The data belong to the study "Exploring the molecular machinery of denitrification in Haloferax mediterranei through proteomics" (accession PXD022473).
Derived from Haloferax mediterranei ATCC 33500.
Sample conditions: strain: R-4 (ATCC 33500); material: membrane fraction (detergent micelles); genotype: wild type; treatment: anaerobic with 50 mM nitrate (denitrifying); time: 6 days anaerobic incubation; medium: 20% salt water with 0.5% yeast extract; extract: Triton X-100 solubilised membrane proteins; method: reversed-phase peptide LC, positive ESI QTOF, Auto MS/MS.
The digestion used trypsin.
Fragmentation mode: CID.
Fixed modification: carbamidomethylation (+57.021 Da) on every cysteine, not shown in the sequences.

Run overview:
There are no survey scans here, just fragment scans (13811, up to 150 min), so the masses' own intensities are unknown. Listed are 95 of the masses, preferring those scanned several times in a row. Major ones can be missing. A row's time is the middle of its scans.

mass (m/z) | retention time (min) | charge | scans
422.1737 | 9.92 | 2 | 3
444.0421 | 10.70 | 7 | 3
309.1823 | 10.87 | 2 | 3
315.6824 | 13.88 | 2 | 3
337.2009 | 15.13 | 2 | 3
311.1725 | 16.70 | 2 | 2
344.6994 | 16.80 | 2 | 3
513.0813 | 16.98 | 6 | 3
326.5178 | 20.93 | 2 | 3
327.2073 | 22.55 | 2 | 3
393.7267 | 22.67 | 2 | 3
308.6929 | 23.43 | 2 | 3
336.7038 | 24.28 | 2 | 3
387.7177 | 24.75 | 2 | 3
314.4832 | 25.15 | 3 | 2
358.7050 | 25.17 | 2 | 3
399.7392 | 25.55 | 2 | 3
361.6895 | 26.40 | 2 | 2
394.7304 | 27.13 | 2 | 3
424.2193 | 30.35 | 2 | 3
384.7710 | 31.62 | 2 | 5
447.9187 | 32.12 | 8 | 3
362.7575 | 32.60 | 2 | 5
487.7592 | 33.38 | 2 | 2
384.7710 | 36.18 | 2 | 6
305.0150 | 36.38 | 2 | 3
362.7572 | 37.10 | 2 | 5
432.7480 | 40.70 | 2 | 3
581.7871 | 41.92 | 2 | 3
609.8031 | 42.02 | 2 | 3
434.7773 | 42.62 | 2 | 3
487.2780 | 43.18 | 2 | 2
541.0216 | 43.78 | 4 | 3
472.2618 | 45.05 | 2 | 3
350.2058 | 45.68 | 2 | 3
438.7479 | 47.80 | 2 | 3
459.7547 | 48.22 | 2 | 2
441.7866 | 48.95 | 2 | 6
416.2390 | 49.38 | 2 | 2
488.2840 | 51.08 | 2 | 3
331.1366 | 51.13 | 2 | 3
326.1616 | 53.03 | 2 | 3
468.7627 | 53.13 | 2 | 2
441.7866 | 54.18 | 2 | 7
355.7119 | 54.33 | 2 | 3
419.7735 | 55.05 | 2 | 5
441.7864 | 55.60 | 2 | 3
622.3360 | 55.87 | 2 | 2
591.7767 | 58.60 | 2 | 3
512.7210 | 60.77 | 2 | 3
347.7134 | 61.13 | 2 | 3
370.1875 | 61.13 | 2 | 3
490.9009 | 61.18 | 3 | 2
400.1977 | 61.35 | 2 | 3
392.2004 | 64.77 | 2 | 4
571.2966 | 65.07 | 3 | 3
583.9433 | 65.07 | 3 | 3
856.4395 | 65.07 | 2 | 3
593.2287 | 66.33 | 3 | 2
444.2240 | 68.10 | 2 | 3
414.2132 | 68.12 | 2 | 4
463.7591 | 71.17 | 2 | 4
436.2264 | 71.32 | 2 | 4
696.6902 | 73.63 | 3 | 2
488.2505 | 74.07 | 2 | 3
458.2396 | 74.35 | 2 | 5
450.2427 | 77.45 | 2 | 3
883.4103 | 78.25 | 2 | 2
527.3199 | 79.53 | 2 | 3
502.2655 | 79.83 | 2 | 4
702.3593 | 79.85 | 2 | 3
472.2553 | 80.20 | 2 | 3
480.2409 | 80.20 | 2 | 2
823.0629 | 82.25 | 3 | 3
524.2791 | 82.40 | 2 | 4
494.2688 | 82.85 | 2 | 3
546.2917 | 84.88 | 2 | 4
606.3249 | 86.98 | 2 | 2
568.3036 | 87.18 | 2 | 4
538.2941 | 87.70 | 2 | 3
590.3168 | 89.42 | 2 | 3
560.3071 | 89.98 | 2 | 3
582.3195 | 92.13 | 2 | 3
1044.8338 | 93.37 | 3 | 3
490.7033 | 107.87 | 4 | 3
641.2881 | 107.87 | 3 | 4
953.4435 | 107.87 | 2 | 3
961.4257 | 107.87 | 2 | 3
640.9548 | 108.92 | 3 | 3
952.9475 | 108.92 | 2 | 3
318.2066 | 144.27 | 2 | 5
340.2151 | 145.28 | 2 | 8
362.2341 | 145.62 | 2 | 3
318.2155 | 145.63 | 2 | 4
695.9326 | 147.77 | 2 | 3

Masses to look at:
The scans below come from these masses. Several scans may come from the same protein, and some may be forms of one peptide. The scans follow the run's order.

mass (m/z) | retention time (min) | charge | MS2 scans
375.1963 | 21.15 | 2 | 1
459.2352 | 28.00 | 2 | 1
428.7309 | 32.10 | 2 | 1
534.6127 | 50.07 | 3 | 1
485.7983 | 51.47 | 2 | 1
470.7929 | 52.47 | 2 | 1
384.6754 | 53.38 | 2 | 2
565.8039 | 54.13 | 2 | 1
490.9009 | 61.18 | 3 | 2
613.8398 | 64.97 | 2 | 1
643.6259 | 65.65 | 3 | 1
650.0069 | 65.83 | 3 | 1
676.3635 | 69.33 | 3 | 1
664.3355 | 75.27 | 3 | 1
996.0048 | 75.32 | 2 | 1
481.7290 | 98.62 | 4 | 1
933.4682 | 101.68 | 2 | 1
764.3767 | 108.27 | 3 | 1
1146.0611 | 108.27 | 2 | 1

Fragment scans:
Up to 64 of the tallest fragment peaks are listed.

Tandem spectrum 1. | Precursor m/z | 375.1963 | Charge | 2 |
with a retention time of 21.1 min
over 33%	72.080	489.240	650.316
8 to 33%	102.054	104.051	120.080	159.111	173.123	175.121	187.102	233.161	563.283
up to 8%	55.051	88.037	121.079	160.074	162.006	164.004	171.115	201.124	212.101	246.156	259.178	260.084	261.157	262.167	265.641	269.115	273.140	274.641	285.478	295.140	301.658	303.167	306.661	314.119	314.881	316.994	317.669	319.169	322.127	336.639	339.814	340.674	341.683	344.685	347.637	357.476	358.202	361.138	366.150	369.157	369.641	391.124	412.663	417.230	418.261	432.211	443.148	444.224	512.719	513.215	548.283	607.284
Ion assignments: no assignments
Peptide candidates: no confident match

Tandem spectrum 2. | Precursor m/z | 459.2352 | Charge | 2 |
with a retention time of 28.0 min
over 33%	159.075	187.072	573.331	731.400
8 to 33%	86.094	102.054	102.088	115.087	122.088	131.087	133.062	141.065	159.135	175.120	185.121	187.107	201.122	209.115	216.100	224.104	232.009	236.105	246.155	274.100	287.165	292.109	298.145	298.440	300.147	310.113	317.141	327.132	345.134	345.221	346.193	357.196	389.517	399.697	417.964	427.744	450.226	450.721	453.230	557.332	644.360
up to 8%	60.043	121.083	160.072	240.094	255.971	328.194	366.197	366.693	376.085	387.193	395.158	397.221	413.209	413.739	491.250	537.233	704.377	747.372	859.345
Ion assignments: imm. S (60.043), imm. L/I (86.094), imm. E (102.054), a2 (159.075), y1 (175.120), b2 (187.072), y2 (246.155), b3 (274.100), y5++ (287.165), a4 (317.141), b4-H2O (327.132), y3-NH3 (328.194), b4 (345.134), y3 (345.221), y7-H2O++ (357.196), y7++ (366.197), parent-H2O++ (450.226), parent-NH3++ (450.721), y5 (573.331), y6 (644.360), y7 (731.400)
Peptide candidates:
- GESALDVAR (99%)
Protein: Sulfatase-like protein (aslA, I3R4Y0)

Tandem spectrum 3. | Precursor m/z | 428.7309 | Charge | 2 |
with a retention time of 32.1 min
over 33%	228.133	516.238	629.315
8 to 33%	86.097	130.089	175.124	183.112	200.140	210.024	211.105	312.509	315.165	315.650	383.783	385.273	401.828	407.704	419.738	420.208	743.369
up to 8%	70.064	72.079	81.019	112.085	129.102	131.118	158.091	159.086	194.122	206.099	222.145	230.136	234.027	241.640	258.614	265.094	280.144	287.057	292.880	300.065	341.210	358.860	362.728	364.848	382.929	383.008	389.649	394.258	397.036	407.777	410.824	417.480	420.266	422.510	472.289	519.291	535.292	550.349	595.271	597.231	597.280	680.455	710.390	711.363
Ion assignments: imm. P (70.064), imm. L/I (86.097), imm. R-NH3 (112.085), y1-NH3 (158.091), a2 (200.140), b2-NH3 (211.105), b2 (228.133), y5++ (315.165), y4 (516.238), y5 (629.315), y6 (743.369)
Peptide candidates:
- LNIPEDR (75%)
- something else (25%)
Protein: Serine protein kinase (prkA, I3R8E9), if the peptide is right

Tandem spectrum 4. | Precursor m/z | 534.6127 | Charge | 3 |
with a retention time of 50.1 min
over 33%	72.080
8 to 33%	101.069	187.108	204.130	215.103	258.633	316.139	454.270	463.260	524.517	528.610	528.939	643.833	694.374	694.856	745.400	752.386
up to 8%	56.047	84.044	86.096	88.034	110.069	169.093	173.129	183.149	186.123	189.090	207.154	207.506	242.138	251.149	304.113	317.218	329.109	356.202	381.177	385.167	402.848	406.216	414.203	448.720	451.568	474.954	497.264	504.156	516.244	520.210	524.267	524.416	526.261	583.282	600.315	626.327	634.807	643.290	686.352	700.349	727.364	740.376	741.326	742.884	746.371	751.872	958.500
Ion assignments: imm. V (72.080), imm. Q-NH3 (84.044), imm. L/I (86.096), imm. Q (101.069), imm. H (110.069), y2-H2O (186.123), a2 (187.108), y2 (204.130), b2 (215.103), HL internal (251.149), DTS internal (304.113), y3 (317.218), b4-H2O (385.167), y4 (454.270), parent-H2O+++ (528.610), parent-NH3+++ (528.939), y5-NH3 (600.315), b11-NH3++ (634.807), y11++ (643.833), y12++ (694.374), b7-NH3 (741.326), y13-H2O++ (742.884), y6 (745.400), y13++ (751.872), y8 (958.500)
Peptide candidates:
- VDTSLQNVQYHLGK (99%)
Protein: ArsR family regulatory protein (arsR, I3R510)

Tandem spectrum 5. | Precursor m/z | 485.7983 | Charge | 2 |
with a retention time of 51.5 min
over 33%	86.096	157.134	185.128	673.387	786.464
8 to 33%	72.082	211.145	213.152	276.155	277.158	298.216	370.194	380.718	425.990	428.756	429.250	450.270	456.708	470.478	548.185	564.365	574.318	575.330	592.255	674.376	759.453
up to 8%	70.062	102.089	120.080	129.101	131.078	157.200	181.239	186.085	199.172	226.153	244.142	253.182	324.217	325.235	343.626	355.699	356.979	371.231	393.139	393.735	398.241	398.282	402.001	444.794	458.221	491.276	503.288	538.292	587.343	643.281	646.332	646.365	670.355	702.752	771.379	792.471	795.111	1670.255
Ion assignments: imm. V (72.082), imm. L/I (86.096), y1-H2O (129.101), a2 (157.134), b2 (185.128), AN internal (186.085), y2 (276.155), b3 (298.216), y3-H2O (371.231), y7++ (393.735), IVAN internal (398.241), y4 (503.288), y5 (574.318), y6 (673.387), y7 (786.464)
Peptide candidates:
- AIIVANLEK (99%)
Protein: Methionine--tRNA ligase (metG, I3R2P1)

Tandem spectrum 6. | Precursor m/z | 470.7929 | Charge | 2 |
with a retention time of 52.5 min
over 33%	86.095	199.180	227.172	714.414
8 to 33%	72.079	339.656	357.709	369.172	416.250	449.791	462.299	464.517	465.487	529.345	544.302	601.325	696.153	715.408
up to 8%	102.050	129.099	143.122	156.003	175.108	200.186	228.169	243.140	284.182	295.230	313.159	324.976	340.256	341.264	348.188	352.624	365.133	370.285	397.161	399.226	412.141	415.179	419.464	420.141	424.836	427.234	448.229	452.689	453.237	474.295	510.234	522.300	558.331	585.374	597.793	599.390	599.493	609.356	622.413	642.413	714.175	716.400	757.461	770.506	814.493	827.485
Ion assignments: imm. V (72.079), imm. L/I (86.095), a2 (199.180), b2 (227.172), b3 (340.256), y4 (348.188), y8++ (357.709), y6 (544.302), y7 (601.325), y8 (714.414), y9 (827.485)
Peptide candidates:
- LLLGPVGSGK (98%)
Protein: Serine protein kinase (prkA, I3R8E9)

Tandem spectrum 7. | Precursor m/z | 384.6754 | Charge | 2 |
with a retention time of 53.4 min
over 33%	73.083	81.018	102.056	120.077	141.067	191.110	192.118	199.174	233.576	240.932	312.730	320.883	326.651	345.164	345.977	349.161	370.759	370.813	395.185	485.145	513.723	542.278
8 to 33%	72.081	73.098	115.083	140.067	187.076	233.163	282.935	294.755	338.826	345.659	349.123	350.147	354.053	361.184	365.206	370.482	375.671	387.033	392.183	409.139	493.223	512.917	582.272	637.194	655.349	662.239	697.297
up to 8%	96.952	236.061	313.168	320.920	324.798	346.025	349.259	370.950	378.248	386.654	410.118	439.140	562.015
Ion assignments: no assignments
Peptide candidates: none found

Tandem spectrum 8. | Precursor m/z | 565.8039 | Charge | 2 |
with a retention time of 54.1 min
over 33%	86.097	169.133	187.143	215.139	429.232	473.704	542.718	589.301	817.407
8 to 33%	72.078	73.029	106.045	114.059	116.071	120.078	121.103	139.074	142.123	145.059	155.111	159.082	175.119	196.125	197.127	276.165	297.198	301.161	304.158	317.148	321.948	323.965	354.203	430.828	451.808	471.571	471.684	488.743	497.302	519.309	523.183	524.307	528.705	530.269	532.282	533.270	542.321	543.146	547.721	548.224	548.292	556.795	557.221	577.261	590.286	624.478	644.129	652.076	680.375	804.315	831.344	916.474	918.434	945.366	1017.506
Ion assignments: imm. V (72.078), imm. L/I (86.097), y1 (175.119), a2 (187.143), b2-H2O (197.127), b2 (215.139), y2 (304.158), b4 (429.232), b5-H2O (524.307), y4 (532.282), b5 (542.321), parent-H2O++ (556.795), y5 (589.301), y7 (817.407), y8 (916.474), y9 (1017.506)
Peptide candidates:
- LTVDIGVEER (99%)
Protein: Methionine--tRNA ligase (metG, I3R2P1)

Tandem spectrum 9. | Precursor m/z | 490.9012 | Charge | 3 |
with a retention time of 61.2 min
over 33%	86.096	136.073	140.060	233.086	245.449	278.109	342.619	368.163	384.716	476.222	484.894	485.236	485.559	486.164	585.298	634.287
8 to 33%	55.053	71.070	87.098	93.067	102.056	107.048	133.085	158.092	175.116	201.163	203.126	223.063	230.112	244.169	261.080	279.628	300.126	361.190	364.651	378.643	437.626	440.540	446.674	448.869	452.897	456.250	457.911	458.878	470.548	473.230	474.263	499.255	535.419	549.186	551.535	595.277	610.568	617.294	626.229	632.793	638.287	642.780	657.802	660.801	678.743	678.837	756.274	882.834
Ion assignments: no assignments
Peptide candidates: unidentified

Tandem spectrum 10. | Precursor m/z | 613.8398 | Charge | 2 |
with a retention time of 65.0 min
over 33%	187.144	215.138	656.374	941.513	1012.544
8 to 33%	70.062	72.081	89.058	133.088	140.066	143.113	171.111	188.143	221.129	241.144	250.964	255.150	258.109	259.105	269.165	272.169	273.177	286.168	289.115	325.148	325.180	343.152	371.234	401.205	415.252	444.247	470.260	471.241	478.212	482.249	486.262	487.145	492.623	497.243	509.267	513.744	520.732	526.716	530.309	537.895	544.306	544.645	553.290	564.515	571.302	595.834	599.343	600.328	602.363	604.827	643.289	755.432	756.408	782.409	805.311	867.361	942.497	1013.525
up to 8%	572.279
Ion assignments: imm. P (70.062), imm. V (72.081), AV internal (171.111), a2 (187.144), b2 (215.138), y2-NH3 (255.150), y2 (272.169), b3 (286.168), y3 (371.234), b4 (401.205), y4 (486.262), b6-H2O (553.290), b6 (571.302), y5 (599.343), parent-H2O++ (604.827), y6 (656.374), y7 (755.432), y9 (941.513), y10 (1012.544)
Peptide candidates:
- TLADAVGLDVPR (99%)
Protein: Sulfatase-like protein (aslA, I3R4Y0)

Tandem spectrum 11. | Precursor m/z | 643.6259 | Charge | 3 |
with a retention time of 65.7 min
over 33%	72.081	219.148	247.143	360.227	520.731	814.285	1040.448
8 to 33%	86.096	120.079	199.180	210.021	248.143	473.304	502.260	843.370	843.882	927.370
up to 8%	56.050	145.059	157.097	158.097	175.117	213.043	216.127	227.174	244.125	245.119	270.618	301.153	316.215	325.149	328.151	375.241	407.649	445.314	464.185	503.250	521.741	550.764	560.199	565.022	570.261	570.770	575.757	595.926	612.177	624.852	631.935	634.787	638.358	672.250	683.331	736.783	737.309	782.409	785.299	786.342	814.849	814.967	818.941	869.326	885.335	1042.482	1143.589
Ion assignments: imm. V (72.081), imm. L/I (86.096), b2 (145.059), y1 (175.117), a3 (216.127), b3 (244.125), y8++ (521.741), y5 (683.331), y6 (782.409), y13++ (786.342), y14++ (814.849), y15++ (843.370), y8 (1042.482)
Peptide candidates:
- SGVGGVDEGEEMVEEHLR (90%)
Protein: Sulfatase-like protein (aslA, I3R4Y0)

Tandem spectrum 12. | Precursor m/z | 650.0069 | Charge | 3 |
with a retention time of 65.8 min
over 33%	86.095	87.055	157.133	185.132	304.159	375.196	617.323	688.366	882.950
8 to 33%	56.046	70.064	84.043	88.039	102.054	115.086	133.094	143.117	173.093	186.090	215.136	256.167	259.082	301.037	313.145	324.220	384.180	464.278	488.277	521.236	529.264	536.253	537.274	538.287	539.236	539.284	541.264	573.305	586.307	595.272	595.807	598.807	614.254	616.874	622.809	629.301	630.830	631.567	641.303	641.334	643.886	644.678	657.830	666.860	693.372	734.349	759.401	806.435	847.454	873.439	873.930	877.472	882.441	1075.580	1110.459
Ion assignments: imm. P (70.064), imm. E-H2O (84.043), imm. L/I (86.095), imm. N (87.055), imm. E (102.054), a2 (157.133), b2 (185.132), b3 (256.167), y2 (304.159), y3 (375.196), y4 (488.277), b10++ (538.287), b11-H2O++ (586.307), y5 (617.323), b12++ (630.830), b13-NH3++ (657.830), y6 (688.366), y7 (759.401), y8 (873.439), y16-NH3++ (873.930), b8 (877.472), y16++ (882.441), y16++ M+1 (882.950), b10 (1075.580)
Peptide candidates:
- ALALLHEEPTNAAELAER (99%)
Protein: ArsR family regulatory protein (arsR, I3R510)

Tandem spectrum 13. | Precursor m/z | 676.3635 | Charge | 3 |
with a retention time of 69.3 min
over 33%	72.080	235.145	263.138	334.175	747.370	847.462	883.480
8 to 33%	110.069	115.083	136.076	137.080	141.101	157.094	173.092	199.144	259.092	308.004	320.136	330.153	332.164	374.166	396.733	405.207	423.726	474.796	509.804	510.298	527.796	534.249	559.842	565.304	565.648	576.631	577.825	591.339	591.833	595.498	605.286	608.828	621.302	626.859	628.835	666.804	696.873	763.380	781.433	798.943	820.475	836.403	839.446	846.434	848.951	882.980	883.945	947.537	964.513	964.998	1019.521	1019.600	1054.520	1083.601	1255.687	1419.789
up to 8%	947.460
Ion assignments: imm. V (72.080), imm. Y (136.076), VV internal (199.144), a2 (235.145), EE internal (259.092), b2 (263.138), y6-NH3++ (330.153), b3 (334.175), y3 (405.207), y8++ (423.726), y4 (534.249), b11++ (591.339), y5 (605.286), y7 (747.370), y15++ (798.943), y8 (846.434), y16++ (847.462), y17++ (882.980), y17++ M+1 (883.480), y18++ (964.513)
Peptide candidates:
- VYAPADRPLVVVAAAEETR (99%)
Protein: ArsR family regulatory protein (arsR, I3R510)

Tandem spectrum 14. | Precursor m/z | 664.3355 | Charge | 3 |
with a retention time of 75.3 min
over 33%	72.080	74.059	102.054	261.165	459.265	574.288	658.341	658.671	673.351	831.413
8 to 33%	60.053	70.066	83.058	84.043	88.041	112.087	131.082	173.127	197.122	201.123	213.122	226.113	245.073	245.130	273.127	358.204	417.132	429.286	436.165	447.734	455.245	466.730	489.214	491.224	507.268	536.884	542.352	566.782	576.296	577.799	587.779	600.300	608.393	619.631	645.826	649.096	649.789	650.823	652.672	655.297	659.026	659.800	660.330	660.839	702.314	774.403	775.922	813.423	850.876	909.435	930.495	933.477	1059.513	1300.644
Ion assignments: imm. P (70.066), imm. V (72.080), imm. T (74.059), imm. E-H2O (84.043), imm. E (102.054), imm. R-NH3 (112.087), y4 (459.265), y9++ (466.730), y5 (574.288), parent-H2O+++ (658.341), parent-NH3+++ (658.671), y6 (673.351), y14-H2O++ (702.314), y7 (774.403), y8-H2O (813.423), y8 (831.413), b9 (930.495), b10 (1059.513), b13-H2O (1300.644)
Peptide candidates:
- VPFLLSGTDETGTVDGQVR (90%)
Protein: Sulfatase-like protein (aslA, I3R4Y0)

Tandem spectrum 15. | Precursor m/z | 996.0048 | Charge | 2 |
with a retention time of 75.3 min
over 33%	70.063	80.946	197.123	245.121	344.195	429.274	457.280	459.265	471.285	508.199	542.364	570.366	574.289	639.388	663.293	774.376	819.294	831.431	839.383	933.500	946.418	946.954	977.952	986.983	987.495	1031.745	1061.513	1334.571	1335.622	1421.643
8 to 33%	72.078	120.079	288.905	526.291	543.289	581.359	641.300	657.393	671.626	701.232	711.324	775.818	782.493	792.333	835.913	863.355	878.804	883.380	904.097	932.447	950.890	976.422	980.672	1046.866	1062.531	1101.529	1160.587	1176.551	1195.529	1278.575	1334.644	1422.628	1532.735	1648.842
Same neutral mass as scan 14, at another charge and at about the same time. Recurring here: scan 14's y4, y5 and y8.
Ion assignments: imm. P (70.063), imm. V (72.078), imm. F (120.079), b3 (344.195), b4 (457.280), y4 (459.265), a5 (542.364), b5 (570.366), y5 (574.289), b6-H2O (639.388), b6 (657.393), y14++ (711.324), y8 (831.431), parent-H2O++ (986.983), parent-NH3++ (987.495), y10 (1061.513), b11 (1160.587), y11 (1176.551), y14 (1421.643), b15 (1532.735)
Peptide candidates:
- VPFLLSGTDETGTVDGQVR (99%)
Protein: Sulfatase-like protein (aslA, I3R4Y0)

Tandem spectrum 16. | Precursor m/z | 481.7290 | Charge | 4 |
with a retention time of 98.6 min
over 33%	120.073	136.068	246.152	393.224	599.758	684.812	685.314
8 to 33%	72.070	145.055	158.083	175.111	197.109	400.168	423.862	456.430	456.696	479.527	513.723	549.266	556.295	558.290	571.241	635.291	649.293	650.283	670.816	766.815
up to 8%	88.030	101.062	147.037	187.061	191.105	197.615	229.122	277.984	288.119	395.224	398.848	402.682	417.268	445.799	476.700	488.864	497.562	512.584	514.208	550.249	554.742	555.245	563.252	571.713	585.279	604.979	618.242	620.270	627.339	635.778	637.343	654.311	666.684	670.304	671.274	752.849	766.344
Ion assignments: no assignments
Peptide candidates: not identified

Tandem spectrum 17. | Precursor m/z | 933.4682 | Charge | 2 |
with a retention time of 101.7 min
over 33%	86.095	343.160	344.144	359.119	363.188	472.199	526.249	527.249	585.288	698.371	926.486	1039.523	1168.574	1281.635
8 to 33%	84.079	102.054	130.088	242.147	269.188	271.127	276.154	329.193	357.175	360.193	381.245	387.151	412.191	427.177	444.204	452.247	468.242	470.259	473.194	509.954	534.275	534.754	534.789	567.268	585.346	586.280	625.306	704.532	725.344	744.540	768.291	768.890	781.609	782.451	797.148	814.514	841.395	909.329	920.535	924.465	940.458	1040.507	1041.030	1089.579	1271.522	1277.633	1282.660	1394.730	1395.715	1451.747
Ion assignments: imm. K-NH3 (84.079), imm. L/I (86.095), imm. E (102.054), y1-NH3 (130.088), AGL internal (242.147), y2 (276.154), b3 (344.144), DAGL internal (357.175), DDAG internal (359.119), y3 (363.188), a5 (444.204), b5 (472.199), y4 (526.249), b6-H2O (567.268), b6 (585.288), b7 (698.371), y7 (841.395), parent-H2O++ (924.465), b9 (926.486), y8 (940.458), y9 (1039.523), y10 (1168.574), y11 (1281.635), y12 (1394.730), y13 (1451.747)
Peptide candidates:
- LDDAGLIEVVDTVYSEK (99%)
Protein: ArsR family regulatory protein (arsR, I3R510)

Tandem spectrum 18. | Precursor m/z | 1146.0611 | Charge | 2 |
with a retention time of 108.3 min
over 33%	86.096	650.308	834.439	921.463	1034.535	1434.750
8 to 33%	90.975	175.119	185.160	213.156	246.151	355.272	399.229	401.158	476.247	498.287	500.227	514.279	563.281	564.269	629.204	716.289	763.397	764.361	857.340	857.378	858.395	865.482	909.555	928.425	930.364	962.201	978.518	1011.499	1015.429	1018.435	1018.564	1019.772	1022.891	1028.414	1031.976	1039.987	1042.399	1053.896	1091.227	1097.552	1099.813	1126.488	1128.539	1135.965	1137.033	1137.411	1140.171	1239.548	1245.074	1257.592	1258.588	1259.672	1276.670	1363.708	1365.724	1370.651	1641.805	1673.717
Ion assignments: imm. L/I (86.096), y1 (175.119), b2 (213.156), y4 (476.247), b5 (498.287), y5 (563.281), y6 (650.308), y7 (763.397), y8 (834.439), b8 (857.378), y9 (921.463), b9 (928.425), y19++ (1011.499), y10 (1034.535), y20++ (1039.987), b11-H2O (1126.488), b12 (1257.592), b12 M+1 (1258.588), y12-NH3 (1259.672), y12 (1276.670), y13 (1363.708), b13 (1370.651), y14 (1434.750), b16 (1641.805)
Peptide candidates:
- VIGLDDDEASELLSALSSETAR (99%)
Protein: ArsR family regulatory protein (arsR, I3R510)

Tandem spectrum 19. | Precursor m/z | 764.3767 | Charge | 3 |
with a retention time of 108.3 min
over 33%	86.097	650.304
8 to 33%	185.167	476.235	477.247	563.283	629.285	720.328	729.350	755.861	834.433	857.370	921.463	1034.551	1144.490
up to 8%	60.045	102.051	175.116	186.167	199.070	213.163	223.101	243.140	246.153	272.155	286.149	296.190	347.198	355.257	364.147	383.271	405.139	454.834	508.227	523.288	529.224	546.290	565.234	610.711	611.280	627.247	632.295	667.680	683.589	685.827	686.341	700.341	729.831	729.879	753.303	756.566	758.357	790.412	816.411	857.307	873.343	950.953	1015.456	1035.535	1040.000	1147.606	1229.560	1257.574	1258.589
Same neutral mass as scan 18, at another charge and at about the same time. Recurring here: that scan's b12, y1, y5, y6, y8, y9, y10 and y20++.
Ion assignments: imm. S (60.045), imm. L/I (86.097), y1 (175.116), a2 (185.167), b2 (213.163), y2 (246.153), y3 (347.198), b4 (383.271), y5 (563.283), y6-H2O (632.295), y6 (650.304), y8-H2O (816.411), y8 (834.433), y9 (921.463), b10 (1015.456), y10 (1034.551), y20++ (1040.000), b11 (1144.490), b12 (1257.574)
Peptide candidates:
- VIGLDDDEASELLSALSSETAR (99%)
Protein: ArsR family regulatory protein (arsR, I3R510)

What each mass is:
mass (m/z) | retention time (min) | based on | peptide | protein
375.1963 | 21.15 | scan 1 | unknown | -
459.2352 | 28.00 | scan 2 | GESALDVAR | aslA
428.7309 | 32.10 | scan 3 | LNIPEDR (uncertain) | prkA, if the peptide is right
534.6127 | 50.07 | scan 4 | VDTSLQNVQYHLGK | arsR
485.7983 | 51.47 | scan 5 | AIIVANLEK | metG
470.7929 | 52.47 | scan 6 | LLLGPVGSGK | prkA
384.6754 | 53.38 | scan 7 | unknown | -
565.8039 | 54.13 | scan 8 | LTVDIGVEER | metG
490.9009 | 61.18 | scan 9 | unknown | -
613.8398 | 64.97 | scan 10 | TLADAVGLDVPR | aslA
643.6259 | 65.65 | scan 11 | SGVGGVDEGEEMVEEHLR | aslA
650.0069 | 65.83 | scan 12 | ALALLHEEPTNAAELAER | arsR
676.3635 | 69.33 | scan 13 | VYAPADRPLVVVAAAEETR | arsR
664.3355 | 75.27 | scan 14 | VPFLLSGTDETGTVDGQVR | aslA
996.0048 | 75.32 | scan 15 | VPFLLSGTDETGTVDGQVR | aslA
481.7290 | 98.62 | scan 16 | unknown | -
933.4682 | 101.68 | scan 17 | LDDAGLIEVVDTVYSEK | arsR
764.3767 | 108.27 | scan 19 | VIGLDDDEASELLSALSSETAR | arsR
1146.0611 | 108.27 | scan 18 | VIGLDDDEASELLSALSSETAR | arsR

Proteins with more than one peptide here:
- Scans 2, 10, 11, 14 and 15: 4 peptides of Sulfatase-like protein (aslA, I3R4Y0). These scans cover residues 299-317, 324-335, 339-347 and 431-448 of its 454 residues.
- Scans 4, 12, 13, 17, 18 and 19: 5 peptides of ArsR family regulatory protein (arsR, I3R510). These scans cover residues 21-42, 44-92 and 98-116 of its 206 residues.
- Scans 5 and 8: 2 peptides of Methionine--tRNA ligase (metG, I3R2P1). These scans cover residues 621-630 and 650-658 of its 693 residues.